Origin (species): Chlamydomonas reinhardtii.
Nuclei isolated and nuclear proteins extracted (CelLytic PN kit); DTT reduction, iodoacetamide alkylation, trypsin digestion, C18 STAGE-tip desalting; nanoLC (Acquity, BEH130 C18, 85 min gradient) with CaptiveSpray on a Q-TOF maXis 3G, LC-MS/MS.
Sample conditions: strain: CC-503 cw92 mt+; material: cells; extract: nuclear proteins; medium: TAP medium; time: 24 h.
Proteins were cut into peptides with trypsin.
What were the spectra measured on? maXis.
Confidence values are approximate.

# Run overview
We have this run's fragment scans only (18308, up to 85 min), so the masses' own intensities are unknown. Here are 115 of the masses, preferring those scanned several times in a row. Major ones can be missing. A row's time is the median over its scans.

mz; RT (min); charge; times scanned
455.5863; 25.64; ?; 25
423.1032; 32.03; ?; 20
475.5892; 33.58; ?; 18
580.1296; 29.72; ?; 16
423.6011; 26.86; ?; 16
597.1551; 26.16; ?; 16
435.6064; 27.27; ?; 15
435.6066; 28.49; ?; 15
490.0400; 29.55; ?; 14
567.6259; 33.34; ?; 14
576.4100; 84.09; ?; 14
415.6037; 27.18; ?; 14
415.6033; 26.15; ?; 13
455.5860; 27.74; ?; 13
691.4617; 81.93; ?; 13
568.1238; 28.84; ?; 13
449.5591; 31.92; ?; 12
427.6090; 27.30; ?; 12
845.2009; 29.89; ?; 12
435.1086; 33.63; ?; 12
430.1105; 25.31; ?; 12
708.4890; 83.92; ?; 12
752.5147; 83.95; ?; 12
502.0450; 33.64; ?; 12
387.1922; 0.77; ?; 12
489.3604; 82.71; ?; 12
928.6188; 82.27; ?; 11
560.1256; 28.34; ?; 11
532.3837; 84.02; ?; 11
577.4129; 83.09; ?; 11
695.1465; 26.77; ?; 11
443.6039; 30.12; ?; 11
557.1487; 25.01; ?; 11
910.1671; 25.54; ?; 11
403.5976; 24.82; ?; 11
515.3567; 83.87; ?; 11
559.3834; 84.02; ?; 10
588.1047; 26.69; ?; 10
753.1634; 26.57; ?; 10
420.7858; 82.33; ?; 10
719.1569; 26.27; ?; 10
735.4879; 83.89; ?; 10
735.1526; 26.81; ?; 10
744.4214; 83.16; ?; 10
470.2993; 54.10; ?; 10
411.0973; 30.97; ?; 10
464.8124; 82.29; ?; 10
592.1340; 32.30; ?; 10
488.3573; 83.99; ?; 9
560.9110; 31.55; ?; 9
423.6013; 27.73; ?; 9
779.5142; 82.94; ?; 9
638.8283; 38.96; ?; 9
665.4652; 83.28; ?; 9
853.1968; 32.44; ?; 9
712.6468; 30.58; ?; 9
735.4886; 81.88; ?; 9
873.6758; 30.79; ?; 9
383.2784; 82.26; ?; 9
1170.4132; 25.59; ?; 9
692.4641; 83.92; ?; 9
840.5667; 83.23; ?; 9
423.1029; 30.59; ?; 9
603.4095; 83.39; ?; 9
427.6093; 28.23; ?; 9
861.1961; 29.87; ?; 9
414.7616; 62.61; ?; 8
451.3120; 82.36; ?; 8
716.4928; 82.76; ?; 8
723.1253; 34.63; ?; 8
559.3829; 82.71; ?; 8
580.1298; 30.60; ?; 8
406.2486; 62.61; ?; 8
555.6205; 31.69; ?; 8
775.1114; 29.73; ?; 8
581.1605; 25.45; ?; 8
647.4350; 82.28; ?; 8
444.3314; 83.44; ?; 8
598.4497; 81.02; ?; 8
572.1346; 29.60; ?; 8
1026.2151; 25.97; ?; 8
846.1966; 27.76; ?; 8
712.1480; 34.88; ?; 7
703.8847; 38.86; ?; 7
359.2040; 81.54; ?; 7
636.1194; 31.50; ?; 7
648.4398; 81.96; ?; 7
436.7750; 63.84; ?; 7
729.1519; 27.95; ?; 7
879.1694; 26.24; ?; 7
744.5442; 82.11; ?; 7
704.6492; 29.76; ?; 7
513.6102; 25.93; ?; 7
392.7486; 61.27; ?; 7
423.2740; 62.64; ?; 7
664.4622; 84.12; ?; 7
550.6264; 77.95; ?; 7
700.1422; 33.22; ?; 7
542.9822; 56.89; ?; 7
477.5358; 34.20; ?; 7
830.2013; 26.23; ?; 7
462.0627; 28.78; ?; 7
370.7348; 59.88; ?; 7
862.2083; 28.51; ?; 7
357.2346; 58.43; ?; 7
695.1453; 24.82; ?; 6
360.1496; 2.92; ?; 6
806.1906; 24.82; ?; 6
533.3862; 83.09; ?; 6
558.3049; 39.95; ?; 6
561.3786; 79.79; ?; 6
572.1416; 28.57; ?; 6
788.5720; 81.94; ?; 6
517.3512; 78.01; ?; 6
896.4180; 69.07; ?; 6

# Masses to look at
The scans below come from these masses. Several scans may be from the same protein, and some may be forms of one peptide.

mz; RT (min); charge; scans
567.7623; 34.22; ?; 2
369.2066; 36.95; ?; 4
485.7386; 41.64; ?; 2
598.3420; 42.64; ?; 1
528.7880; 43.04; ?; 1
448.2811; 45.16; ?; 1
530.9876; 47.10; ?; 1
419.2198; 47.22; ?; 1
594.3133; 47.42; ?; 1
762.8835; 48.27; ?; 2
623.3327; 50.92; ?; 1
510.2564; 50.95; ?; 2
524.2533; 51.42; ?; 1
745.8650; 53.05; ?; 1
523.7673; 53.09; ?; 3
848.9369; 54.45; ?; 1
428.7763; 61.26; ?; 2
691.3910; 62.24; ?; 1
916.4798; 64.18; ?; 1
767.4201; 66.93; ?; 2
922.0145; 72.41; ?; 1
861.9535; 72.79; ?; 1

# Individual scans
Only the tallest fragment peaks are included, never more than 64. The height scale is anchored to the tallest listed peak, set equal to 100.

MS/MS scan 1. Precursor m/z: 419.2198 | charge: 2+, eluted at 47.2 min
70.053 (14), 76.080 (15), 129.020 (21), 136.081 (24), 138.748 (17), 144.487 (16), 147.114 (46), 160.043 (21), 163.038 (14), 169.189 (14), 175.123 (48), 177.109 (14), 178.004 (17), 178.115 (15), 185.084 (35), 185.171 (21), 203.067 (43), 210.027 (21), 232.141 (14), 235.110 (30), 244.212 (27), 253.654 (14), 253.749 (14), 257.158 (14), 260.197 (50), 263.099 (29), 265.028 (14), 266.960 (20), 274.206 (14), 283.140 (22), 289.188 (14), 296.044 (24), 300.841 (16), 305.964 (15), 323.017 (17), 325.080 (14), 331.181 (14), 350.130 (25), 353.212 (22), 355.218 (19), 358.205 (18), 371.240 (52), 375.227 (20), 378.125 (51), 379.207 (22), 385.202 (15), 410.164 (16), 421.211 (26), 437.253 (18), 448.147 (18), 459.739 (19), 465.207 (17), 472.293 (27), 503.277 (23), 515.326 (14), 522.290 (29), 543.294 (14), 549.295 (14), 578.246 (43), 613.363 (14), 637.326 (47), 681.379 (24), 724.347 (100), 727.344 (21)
Hits:
1. ISDFDLK 99%
Fragment ions:
147.114	y1
260.197	y2
375.227	y3
522.290	y4
578.246	b5
637.326	y5
724.347	y6

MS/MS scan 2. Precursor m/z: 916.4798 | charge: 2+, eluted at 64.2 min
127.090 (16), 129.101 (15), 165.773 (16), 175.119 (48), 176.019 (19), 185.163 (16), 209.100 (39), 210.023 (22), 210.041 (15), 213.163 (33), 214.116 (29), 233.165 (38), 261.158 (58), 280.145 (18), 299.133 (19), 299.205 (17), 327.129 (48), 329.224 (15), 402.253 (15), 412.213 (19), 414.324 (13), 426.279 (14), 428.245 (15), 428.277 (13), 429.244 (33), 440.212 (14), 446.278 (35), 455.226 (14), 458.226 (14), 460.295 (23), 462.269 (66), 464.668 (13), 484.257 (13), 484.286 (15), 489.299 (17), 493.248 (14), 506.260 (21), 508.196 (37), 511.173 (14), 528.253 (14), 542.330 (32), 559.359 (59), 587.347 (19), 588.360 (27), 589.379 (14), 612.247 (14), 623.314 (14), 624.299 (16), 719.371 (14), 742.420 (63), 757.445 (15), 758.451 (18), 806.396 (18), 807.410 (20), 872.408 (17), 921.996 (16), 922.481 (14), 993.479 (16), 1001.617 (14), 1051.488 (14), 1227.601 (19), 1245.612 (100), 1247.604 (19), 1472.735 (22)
Hits:
1. LFVGGLPNDISAADLSSR 90%
Fragment ions:
175.119	y1
233.165	a2
261.158	b2
327.129	int. PND
440.212	int. LPND
462.269	y4
559.359	a6
587.347	b6
623.314	y12 2+
719.371	y7
806.396	y8
1227.601	y12-H2O
1245.612	y12
1472.735	y15

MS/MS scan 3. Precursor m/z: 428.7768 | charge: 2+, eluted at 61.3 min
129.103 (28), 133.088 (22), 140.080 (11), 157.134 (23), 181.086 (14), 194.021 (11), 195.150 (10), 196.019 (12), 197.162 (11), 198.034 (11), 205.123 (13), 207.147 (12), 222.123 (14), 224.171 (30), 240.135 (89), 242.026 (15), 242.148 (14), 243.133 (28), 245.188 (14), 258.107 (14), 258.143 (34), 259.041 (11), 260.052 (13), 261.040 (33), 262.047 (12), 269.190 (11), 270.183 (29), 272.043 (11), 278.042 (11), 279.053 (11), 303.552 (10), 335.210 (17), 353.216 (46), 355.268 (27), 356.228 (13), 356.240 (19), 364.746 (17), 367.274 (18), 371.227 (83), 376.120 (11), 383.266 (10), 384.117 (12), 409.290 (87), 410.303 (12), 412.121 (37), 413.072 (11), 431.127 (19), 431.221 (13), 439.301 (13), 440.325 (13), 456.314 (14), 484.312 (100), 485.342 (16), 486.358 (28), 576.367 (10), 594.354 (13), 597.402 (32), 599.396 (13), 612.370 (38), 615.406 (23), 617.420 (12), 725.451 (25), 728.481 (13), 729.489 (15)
Hits:
1. GAIEKLLI 98%
Fragment ions:
242.148	b3
245.188	y2
356.240	y6-NH3 2+
364.746	y6 2+
486.358	y4
594.354	b6-H2O
597.402	y5-H2O
612.370	b6
615.406	y5
725.451	b7
728.481	y6

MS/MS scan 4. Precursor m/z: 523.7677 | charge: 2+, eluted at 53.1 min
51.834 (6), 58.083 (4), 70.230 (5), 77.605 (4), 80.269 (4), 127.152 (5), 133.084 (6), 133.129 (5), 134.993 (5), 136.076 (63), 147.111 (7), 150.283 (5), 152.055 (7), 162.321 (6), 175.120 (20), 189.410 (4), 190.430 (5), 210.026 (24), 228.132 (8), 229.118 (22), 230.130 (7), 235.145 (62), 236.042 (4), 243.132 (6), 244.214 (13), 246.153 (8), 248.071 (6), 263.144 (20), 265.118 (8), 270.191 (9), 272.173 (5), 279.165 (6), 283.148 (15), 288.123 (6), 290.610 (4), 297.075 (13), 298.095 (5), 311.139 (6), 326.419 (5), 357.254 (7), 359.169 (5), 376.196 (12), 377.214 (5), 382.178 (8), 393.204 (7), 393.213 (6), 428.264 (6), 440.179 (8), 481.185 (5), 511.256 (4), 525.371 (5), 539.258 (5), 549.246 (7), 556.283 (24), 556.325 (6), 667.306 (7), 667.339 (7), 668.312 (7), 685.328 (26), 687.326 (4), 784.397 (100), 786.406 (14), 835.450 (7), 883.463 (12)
Hits:
1. YVVEYFAR 99%
Fragment ions:
136.076	immonium Y
175.120	y1
229.118	int. VE
235.145	a2
246.153	y2
263.144	b2
311.139	int. YF
376.196	y3-NH3
440.179	int. EYF
539.258	y4-NH3
556.283	y4
668.312	y5-NH3
685.328	y5
784.397	y6
883.463	y7

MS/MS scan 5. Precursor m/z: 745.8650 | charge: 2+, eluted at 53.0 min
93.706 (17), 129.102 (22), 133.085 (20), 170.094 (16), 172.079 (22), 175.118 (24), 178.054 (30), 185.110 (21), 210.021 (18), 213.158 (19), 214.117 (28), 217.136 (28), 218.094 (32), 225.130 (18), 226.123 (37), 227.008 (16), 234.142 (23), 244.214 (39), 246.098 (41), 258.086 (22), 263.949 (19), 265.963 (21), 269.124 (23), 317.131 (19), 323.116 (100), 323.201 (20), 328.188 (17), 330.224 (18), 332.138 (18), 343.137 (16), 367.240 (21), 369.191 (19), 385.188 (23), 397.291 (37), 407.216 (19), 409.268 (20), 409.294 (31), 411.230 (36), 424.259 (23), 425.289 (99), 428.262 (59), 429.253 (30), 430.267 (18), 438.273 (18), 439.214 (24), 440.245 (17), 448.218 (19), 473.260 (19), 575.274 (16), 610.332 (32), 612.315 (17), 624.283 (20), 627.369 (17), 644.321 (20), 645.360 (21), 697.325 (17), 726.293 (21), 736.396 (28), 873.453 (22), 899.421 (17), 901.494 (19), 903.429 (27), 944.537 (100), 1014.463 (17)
Hits:
1. NMAMGIHFQNLSK 90%
Fragment ions:
129.102	y1-H2O
218.094	a2
234.142	y2
317.131	b3
736.396	y6
873.453	y7

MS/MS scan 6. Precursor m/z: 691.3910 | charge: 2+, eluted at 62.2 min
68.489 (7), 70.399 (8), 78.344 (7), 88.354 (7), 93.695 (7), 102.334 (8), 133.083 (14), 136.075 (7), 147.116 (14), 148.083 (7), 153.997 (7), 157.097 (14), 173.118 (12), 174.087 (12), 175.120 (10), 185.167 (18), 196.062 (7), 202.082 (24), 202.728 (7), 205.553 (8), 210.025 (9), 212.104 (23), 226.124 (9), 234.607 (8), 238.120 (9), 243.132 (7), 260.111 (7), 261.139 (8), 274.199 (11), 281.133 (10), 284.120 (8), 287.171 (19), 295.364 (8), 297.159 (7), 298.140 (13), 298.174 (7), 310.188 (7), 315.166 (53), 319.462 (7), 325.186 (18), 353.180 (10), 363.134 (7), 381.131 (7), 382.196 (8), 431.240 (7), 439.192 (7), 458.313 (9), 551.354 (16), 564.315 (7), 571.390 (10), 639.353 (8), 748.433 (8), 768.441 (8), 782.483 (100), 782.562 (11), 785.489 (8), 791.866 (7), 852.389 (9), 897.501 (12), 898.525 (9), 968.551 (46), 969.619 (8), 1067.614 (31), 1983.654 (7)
Hits:
1. NSLVADPNLLLGR 99%
Fragment ions:
174.087	a2
175.120	y1
202.082	b2
212.104	int. PN
287.171	a3
297.159	b3-H2O
298.140	b3-NH3
315.166	b3
325.186	int. PNL
458.313	y4
551.354	int. PNLLL
571.390	y5
782.483	y7
897.501	y8
968.551	y9
1067.614	y10

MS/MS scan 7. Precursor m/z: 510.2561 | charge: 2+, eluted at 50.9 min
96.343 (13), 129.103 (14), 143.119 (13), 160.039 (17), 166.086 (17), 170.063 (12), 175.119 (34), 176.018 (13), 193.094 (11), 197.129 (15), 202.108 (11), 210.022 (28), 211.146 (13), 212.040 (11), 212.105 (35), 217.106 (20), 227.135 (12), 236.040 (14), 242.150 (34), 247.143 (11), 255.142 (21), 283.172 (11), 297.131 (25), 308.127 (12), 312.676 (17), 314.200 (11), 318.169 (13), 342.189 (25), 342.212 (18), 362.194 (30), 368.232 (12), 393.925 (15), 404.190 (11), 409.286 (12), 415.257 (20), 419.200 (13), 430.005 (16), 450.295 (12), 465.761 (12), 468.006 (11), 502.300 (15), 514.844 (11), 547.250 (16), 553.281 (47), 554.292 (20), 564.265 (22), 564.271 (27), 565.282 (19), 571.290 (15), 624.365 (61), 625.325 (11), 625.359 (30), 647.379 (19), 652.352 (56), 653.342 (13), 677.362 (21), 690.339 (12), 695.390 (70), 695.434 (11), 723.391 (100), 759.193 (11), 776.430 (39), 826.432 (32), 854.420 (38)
Hits:
1. ANRPNVAMF 98%
Fragment ions:
166.086	y1
297.131	y2
314.200	a3
318.169	b6-NH3 2+
342.189	b3
362.194	b7 2+
419.200	b8-NH3 2+
553.281	b5
652.352	b6
695.390	a7
723.391	b7
826.432	a8
854.420	b8

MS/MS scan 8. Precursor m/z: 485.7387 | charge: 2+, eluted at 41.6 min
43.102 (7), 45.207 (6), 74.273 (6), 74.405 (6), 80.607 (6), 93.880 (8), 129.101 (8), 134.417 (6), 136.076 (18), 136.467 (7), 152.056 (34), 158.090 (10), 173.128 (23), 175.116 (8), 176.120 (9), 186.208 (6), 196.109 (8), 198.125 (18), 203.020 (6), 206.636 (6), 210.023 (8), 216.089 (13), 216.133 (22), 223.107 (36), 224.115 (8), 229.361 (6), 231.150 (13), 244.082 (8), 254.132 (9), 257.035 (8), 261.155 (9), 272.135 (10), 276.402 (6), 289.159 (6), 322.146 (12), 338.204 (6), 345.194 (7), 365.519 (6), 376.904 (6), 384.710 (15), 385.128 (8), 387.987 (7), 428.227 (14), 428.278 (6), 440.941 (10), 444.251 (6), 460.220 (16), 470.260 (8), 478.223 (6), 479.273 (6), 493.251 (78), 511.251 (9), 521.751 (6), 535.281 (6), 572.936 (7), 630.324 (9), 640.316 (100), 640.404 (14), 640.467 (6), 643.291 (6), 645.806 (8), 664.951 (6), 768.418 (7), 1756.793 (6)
Hits:
1. DSKFGFGGR 95%
Fragment ions:
158.090	y1-NH3
175.116	y1
272.135	y3-NH3
289.159	y3
384.710	y7 2+
428.227	y8 2+
460.220	b4-H2O
478.223	b4
493.251	y5
640.316	y6
768.418	y7

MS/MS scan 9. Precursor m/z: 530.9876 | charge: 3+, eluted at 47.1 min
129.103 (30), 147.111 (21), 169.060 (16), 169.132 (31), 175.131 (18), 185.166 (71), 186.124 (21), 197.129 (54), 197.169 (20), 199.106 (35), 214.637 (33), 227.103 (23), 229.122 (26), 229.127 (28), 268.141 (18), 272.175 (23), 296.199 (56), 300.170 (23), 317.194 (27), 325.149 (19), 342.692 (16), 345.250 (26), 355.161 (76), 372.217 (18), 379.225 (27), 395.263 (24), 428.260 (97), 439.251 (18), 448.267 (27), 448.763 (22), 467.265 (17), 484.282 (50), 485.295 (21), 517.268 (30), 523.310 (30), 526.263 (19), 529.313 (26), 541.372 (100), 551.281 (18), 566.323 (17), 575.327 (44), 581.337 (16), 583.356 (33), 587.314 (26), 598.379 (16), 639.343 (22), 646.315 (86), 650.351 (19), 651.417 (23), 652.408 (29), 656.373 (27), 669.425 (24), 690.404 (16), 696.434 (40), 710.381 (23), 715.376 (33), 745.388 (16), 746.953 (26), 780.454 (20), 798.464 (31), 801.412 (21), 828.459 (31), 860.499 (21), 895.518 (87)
Hits:
1. VLGKGQLPEQPVVVK 99%
Fragment ions:
129.103	y1-H2O
147.111	y1
185.166	a2
345.250	y3
355.161	int. PEQ
395.263	int. PVVV
439.251	y8-H2O 2+
448.267	y8 2+
541.372	y5
551.281	int. PEQPV
566.323	b6-NH3
583.356	b6
650.351	int. PEQPVV
652.408	y6-NH3
669.425	y6
696.434	b7
780.454	y7-H2O
798.464	y7
895.518	y8

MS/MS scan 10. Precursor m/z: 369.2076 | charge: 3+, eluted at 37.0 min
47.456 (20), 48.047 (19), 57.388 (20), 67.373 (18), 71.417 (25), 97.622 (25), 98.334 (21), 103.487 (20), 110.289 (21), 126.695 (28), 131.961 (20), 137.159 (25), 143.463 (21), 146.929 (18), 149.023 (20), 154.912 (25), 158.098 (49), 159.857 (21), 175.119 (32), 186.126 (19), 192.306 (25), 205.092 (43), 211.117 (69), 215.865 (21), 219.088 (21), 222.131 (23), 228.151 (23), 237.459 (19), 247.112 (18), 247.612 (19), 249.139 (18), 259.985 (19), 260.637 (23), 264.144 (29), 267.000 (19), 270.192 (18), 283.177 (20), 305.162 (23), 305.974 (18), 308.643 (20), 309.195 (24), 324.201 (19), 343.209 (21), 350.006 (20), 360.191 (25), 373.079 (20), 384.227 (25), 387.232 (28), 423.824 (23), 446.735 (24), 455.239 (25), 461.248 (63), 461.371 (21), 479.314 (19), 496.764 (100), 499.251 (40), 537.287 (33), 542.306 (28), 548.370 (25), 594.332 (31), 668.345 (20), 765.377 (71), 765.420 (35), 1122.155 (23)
Hits:
1. LARPSSATFR 99%
Fragment ions:
175.119	y1
305.162	y2-NH3
324.201	b3-NH3
461.248	y8 2+
496.764	y9 2+
594.332	b6-H2O
668.345	y6
765.377	y7

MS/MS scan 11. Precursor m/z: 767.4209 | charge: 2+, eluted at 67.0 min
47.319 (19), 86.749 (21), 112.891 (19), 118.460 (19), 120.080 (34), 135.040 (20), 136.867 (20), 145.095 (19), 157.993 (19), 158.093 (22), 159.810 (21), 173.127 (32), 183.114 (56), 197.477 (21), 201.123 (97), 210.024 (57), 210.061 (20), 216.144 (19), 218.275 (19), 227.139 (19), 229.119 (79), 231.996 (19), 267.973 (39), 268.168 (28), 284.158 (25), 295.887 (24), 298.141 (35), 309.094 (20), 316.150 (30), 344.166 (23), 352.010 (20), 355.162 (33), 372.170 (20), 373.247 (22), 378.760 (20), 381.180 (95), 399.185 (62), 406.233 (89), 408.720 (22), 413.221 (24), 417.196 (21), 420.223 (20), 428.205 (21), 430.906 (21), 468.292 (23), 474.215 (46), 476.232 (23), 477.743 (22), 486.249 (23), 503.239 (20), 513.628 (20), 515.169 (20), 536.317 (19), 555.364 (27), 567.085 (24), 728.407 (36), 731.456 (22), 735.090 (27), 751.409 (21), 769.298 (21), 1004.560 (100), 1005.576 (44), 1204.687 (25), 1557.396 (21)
Hits:
1. DLTSIGDTVLISATK 90%
Fragment ions:
201.123	a2
229.119	b2
298.141	int. DTV-H2O
316.150	int. DTV
399.185	b4-H2O
406.233	y4
417.196	b4
731.456	y7
1004.560	y10
1204.687	y12

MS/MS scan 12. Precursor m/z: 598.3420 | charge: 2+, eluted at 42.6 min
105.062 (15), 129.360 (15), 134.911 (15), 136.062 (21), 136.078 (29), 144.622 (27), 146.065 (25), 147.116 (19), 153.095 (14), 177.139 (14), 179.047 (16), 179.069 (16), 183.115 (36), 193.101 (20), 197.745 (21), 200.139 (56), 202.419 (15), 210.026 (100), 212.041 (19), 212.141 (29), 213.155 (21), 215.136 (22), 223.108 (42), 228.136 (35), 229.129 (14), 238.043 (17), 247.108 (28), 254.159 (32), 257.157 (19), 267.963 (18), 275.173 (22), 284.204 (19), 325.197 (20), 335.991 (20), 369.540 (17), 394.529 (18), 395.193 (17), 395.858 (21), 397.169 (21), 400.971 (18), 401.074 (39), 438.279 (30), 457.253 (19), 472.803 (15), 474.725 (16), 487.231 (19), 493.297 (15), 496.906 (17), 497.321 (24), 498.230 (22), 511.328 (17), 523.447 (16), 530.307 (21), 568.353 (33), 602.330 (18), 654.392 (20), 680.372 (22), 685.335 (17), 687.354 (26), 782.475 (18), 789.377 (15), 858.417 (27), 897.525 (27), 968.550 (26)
Hits:
1. NLADTIAPRPK 99%
Fragment ions:
147.116	y1
200.139	a2
228.136	b2
397.169	b4-NH3
497.321	y4
568.353	y5
782.475	y7
897.525	y8
968.550	y9

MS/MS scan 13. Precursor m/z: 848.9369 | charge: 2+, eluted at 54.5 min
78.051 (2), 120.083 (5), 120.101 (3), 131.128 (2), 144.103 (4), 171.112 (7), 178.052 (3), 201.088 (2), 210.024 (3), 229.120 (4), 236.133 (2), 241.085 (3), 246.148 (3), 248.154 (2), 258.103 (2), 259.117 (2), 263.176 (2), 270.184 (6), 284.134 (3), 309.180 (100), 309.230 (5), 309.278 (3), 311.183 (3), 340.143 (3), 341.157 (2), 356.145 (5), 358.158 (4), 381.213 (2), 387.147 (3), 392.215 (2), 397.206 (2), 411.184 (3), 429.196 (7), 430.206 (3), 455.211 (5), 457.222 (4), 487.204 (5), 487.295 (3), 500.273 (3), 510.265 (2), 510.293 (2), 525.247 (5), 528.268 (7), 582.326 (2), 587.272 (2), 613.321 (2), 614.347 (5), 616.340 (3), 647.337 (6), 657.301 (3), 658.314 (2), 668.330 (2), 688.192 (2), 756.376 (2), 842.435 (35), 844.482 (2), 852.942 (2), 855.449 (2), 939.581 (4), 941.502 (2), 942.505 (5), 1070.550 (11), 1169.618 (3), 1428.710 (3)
Hits:
1. VAVEEVEVPEEVAAAR 99%
Fragment ions:
171.112	b2
270.184	b3
356.145	int. PEE
358.158	int. VEE
381.213	b4-H2O
429.196	int. AVEE
455.211	int. EVPE
487.204	int. EEVE
487.295	y5
500.273	a5
510.265	b5-H2O
528.268	b5
616.340	y6
756.376	b7
842.435	y8
855.449	b8
941.502	y9
1070.550	y10
1169.618	y11

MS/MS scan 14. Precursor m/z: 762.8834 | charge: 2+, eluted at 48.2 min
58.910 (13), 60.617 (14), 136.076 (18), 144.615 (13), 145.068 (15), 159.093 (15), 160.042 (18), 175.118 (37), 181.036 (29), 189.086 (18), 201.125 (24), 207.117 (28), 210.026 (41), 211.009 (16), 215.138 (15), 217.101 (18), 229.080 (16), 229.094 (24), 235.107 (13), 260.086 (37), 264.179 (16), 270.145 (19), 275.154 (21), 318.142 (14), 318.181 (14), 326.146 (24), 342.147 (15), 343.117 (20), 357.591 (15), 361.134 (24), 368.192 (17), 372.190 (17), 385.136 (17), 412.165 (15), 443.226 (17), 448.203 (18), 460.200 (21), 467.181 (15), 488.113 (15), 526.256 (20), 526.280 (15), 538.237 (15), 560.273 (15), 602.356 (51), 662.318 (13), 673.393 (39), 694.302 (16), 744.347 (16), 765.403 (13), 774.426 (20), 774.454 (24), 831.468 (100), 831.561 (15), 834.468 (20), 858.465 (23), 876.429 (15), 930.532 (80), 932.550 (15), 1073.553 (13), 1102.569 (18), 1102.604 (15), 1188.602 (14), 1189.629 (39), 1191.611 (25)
Hits:
1. FSTSGDVGTANVTLR 99%
Fragment ions:
175.118	y1
207.117	a2
217.101	b2-H2O
235.107	b2
260.086	int. SGD
318.142	b3-H2O
361.134	int. TSGD
602.356	y5
673.393	y6
694.302	b7
774.454	y7
831.468	y8
930.532	y9
1102.569	y11
1189.629	y12

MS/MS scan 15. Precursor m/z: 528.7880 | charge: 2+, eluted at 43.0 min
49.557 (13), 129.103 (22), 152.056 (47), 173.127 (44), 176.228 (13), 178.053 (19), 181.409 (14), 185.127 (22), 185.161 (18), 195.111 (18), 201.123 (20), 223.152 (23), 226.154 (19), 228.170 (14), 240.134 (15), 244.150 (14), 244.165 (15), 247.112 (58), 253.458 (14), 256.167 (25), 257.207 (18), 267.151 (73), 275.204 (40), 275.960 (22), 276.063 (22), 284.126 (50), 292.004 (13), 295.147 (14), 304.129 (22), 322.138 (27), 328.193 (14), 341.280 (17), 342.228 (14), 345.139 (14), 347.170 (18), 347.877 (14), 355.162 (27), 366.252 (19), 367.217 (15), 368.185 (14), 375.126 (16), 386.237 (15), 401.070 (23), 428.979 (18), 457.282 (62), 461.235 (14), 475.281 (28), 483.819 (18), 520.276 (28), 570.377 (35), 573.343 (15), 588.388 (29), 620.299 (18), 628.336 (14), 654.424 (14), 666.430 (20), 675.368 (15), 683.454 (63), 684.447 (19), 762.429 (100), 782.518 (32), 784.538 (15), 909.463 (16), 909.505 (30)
Hits:
1. FFSSLAEKK 95%
Fragment ions:
129.103	y1-H2O
267.151	a2
275.204	y2
295.147	b2
304.129	int. FSS-H2O
322.138	int. FSS
386.237	y3-H2O
457.282	y4-H2O
475.281	y4
520.276	precursor-NH3 2+
762.429	y7
909.505	y8

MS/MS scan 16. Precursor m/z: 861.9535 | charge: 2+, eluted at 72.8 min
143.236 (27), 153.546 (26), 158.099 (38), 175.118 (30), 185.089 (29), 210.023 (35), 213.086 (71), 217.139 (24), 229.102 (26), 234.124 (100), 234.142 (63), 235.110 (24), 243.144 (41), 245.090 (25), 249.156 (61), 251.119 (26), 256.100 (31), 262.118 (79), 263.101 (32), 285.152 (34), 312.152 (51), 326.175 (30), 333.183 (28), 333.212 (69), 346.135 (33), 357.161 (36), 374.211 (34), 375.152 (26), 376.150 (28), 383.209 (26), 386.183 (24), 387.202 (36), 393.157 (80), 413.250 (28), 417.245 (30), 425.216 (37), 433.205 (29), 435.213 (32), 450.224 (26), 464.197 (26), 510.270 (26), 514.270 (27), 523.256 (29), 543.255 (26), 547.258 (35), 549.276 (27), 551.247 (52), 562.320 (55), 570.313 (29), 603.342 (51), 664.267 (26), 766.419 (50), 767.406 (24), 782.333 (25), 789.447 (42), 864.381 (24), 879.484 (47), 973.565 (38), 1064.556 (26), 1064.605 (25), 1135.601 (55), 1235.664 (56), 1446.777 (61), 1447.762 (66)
Hits:
1. YIPDVANAIYSVLER 99%
Fragment ions:
175.118	y1
249.156	a2
374.211	b3
417.245	y3
603.342	y5
766.419	y6
879.484	y7
1064.556	y9
1135.601	y10
1446.777	y13

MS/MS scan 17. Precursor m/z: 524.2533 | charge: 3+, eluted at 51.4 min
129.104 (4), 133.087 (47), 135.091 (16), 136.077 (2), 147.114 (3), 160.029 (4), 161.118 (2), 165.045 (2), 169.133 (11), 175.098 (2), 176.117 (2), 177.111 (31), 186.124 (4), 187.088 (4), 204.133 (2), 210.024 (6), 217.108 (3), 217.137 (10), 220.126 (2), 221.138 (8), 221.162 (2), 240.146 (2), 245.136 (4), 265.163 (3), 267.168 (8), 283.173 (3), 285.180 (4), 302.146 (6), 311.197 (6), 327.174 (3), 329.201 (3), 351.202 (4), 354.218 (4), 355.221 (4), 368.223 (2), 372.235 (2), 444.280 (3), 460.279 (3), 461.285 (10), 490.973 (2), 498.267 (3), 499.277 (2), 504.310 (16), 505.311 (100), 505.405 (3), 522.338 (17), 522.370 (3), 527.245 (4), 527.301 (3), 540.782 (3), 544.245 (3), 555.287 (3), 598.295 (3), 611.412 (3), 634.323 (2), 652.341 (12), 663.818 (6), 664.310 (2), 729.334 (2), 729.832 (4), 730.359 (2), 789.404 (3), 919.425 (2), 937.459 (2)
Hits:
1. IMMDKYHPGFFGK 90%
Fragment ions:
136.077	immonium Y
147.114	y1
186.124	y2-H2O
204.133	y2
217.137	a2
245.136	b2
351.202	y3
498.267	y4
540.782	y9 2+
555.287	y5
598.295	y10 2+
652.341	y6
663.818	y11 2+
729.334	y12 2+
729.832	y12 2+ isotope
789.404	y7
919.425	b7

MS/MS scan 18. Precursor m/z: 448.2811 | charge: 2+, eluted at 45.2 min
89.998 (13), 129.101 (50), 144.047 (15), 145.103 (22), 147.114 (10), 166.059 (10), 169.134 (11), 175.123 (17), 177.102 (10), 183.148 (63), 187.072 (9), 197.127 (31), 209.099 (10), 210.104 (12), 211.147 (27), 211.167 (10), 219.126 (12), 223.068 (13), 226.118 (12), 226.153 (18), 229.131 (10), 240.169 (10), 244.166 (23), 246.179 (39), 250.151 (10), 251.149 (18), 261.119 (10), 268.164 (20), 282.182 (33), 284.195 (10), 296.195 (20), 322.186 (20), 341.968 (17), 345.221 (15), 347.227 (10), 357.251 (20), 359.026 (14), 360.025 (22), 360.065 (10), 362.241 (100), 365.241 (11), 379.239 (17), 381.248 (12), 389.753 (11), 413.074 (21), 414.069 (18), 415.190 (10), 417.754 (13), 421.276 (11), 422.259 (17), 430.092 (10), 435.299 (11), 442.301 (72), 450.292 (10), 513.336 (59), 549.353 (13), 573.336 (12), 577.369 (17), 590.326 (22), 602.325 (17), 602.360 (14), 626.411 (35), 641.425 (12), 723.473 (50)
Hits:
1. ATPLAPVVK 95%
Fragment ions:
129.101	y1-H2O
147.114	y1
246.179	y2
268.164	int. APV
282.182	int. PLA
296.195	int. PVV
362.241	y7 2+
381.248	int. LAPV
442.301	y4
513.336	y5
577.369	int. PLAPVV
723.473	y7

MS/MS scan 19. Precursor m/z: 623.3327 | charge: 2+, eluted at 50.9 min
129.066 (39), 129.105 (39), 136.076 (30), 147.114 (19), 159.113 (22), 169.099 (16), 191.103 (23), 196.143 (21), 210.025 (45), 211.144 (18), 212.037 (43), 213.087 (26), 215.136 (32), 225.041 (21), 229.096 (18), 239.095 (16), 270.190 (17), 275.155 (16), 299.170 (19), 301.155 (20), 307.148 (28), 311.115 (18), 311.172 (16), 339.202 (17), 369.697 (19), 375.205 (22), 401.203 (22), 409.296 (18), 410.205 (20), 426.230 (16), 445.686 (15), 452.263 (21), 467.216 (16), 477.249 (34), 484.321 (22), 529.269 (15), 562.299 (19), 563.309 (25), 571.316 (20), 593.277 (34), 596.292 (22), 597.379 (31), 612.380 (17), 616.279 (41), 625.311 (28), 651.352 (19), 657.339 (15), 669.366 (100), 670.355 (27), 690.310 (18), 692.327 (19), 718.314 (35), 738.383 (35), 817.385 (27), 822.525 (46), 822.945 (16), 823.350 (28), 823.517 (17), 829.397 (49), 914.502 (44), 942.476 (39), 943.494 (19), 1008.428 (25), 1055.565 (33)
Hits:
1. IRAVGGDC(cam)ILTA 99%
Fragment ions:
191.103	y2
270.190	b2
651.352	b7-H2O
669.366	b7
692.327	y6
829.397	b8
942.476	b9
1055.565	b10

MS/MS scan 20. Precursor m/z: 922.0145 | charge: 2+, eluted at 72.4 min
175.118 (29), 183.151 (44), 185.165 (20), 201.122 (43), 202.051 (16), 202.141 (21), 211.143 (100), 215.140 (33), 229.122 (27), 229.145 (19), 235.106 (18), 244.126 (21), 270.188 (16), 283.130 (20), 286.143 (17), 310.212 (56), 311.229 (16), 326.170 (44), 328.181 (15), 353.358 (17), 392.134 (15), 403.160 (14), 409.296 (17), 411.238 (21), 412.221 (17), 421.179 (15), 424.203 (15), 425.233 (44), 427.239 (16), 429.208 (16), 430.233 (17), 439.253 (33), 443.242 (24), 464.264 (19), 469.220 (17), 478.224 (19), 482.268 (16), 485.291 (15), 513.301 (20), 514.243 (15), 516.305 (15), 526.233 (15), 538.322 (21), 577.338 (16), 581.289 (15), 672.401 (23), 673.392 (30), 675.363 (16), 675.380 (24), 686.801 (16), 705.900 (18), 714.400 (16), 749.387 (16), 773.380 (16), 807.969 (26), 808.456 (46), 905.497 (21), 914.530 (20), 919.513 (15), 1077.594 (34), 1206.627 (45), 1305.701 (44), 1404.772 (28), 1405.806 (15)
Hits:
1. DLPIVVEYQIGELGAVK 99%
Fragment ions:
201.122	a2
229.122	b2
310.212	int. PIV
326.170	b3
439.253	b4
538.322	b5
673.392	y7
807.969	y15 2+
914.530	y9
1077.594	y10
1206.627	y11
1305.701	y12
1404.772	y13

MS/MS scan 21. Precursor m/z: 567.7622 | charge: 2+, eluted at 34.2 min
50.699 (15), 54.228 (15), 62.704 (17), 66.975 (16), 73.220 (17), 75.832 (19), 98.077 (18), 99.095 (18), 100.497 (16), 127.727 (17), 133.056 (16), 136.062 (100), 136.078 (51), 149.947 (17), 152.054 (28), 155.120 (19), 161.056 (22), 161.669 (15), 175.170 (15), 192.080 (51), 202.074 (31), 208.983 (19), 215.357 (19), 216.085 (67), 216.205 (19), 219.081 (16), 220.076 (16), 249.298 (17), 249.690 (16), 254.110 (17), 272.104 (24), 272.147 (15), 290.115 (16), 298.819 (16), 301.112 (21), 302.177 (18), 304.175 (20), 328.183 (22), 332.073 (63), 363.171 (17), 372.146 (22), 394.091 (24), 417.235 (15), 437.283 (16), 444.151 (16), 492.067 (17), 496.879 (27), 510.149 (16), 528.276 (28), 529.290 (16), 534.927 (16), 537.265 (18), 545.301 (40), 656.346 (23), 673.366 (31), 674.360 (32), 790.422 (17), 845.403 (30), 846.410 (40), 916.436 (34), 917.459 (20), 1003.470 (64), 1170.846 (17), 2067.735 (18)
Hits:
1. MSAGDQQLER 99%
Fragment ions:
219.081	b2
272.104	b3-H2O
290.115	b3
301.112	int. GDQ
328.183	y5-H2O 2+
372.146	int. DQQ
417.235	y3
444.151	b5-H2O
528.276	y4-NH3
545.301	y4
673.366	y5
845.403	y7
916.436	y8
1003.470	y9

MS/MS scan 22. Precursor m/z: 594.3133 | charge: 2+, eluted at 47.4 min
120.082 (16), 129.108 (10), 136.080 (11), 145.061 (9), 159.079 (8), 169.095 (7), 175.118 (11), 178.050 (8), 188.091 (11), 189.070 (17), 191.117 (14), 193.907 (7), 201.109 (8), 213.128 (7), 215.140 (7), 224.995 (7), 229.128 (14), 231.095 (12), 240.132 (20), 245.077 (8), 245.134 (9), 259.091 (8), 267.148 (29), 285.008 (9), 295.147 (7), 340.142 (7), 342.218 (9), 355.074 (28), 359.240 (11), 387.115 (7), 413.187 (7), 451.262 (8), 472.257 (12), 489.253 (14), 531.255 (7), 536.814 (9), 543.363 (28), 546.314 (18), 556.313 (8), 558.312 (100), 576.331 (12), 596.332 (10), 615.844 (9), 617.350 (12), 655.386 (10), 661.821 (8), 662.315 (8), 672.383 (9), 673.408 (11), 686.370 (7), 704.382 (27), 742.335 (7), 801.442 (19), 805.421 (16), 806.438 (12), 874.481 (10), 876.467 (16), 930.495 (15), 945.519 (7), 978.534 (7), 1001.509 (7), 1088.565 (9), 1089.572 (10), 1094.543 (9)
Hits:
1. VSAEEEAILAR 99%
Fragment ions:
169.095	b2-H2O
175.118	y1
229.128	y2-NH3
240.132	b3-H2O
342.218	y3-NH3
359.240	y3
543.363	y5
655.386	y6-NH3
801.442	y7
930.495	y8
1001.509	y9
1088.565	y10
1089.572	y10 isotope
Likely also present: FFC(cam)TESEATSAGWRK [z=3] - y4 546.314, y5 617.350, y6 704.382, y8 876.467

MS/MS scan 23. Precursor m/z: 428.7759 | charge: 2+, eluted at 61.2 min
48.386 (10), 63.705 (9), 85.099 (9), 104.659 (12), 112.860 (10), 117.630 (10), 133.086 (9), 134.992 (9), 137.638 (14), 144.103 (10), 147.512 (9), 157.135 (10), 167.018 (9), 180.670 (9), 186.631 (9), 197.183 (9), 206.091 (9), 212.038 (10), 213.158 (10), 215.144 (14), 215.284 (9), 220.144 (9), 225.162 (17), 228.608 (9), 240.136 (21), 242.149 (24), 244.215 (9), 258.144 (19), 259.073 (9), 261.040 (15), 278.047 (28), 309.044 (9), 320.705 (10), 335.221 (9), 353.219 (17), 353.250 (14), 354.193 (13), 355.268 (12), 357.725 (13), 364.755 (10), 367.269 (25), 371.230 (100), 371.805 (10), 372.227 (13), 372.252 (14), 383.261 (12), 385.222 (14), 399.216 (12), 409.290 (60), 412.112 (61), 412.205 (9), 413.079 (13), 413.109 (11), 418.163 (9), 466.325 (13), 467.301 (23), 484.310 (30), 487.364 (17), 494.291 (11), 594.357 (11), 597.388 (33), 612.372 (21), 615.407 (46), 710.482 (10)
Same precursor as scan 3 and at about the same time. Recurring here: that scan's b3, b6, y5 and y6 2+.
Hits:
1. GAIEKLLI 90%
Fragment ions:
242.149	b3
364.755	y6 2+
594.357	b6-H2O
597.388	y5-H2O
612.372	b6
615.407	y5
710.482	y6-H2O

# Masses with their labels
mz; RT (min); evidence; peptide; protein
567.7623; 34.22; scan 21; MSAGDQQLER; Uncharacterized protein (A8I8A6)
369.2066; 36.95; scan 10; LARPSSATFR; 60S ribosomal protein L18a (A8HN50)
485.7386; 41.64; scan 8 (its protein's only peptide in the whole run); DSKFGFGGR; rRNA processing protein EBP2 (A8IU94) (rests on one peptide)
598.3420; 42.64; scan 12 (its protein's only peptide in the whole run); NLADTIAPRPK; DM10 domain-containing protein (A0A2K3CXB1) (rests on one peptide)
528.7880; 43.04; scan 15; FFSSLAEKK; Large ribosomal subunit protein uL15/eL18 domain-containing protein (A8I2T0)
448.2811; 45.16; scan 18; ATPLAPVVK; DNA sliding clamp PCNA (A8JHX0)
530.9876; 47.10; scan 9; VLGKGQLPEQPVVVK; Large ribosomal subunit protein uL15/eL18 domain-containing protein (A8I2T0)
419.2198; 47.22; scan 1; ISDFDLK; DNA sliding clamp PCNA (A8JHX0)
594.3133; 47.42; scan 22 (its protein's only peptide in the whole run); VSAEEEAILAR; Calponin-homology (CH) domain-containing protein (A0A2K3D3H1) (rests on one peptide)
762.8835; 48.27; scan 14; FSTSGDVGTANVTLR; DNA sliding clamp PCNA (A8JHX0)
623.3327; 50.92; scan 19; IRAVGGDC(cam)ILTA; Large ribosomal subunit protein uL15/eL18 domain-containing protein (A8I2T0)
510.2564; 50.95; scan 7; ANRPNVAMF; 60S ribosomal protein L18a (A8HN50)
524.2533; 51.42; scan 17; IMMDKYHPGFFGK; Large ribosomal subunit protein uL15/eL18 domain-containing protein (A8I2T0)
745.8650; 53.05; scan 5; NMAMGIHFQNLSK; DNA sliding clamp PCNA (A8JHX0)
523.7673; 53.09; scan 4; YVVEYFAR; Uncharacterized protein (A8I8A6)
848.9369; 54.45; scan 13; VAVEEVEVPEEVAAAR; RRM domain-containing protein (A0A2K3CZ00)
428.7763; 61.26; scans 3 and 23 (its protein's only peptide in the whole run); GAIEKLLI; Ribosomal protein eL8/eL30/eS12/Gadd45 domain-containing protein (A0A2K3DLU5) (rests on one peptide)
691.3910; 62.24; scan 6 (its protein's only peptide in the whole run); NSLVADPNLLLGR; Nucleolar protein 16 (A8J6Q5) (rests on one peptide)
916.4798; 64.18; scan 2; LFVGGLPNDISAADLSSR; RRM domain-containing protein (A0A2K3CZ00)
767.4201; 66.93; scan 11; DLTSIGDTVLISATK; DNA sliding clamp PCNA (A8JHX0)
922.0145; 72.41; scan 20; DLPIVVEYQIGELGAVK; DNA sliding clamp PCNA (A8JHX0)
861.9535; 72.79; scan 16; YIPDVANAIYSVLER; TOP6B

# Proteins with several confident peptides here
- Scans 1, 5, 11, 14, 18 and 20: 6 peptides of DNA sliding clamp PCNA (CHLRE_12g515850v5, A8JHX0). These scans cover residues 65-77, 111-117, 150-164, 169-183, 218-226 and 232-248 of its 268 residues.
- Scans 2 and 13: 2 peptides of RRM domain-containing protein (CHLRE_14g633400v5, A0A2K3CZ00). These scans cover residues 5-22 and 151-166 of its 1463 residues.
- Scans 4 and 21: 2 peptides of Uncharacterized protein (CHLRE_02g084000v5, A8I8A6). These scans cover residues 100-117 of its 120 residues.
- Scans 7 and 10: 2 peptides of 60S ribosomal protein L18a (CHLRE_01g047750v5, A8HN50). These scans cover residues 160-169 and 174-182 of its 182 residues.
- Scans 9, 15, 17 and 19: 4 peptides of Large ribosomal subunit protein uL15/eL18 domain-containing protein (CHLRE_02g115200v5, A8I2T0). These scans cover residues 43-55, 110-124 and 127-147 of its 147 residues.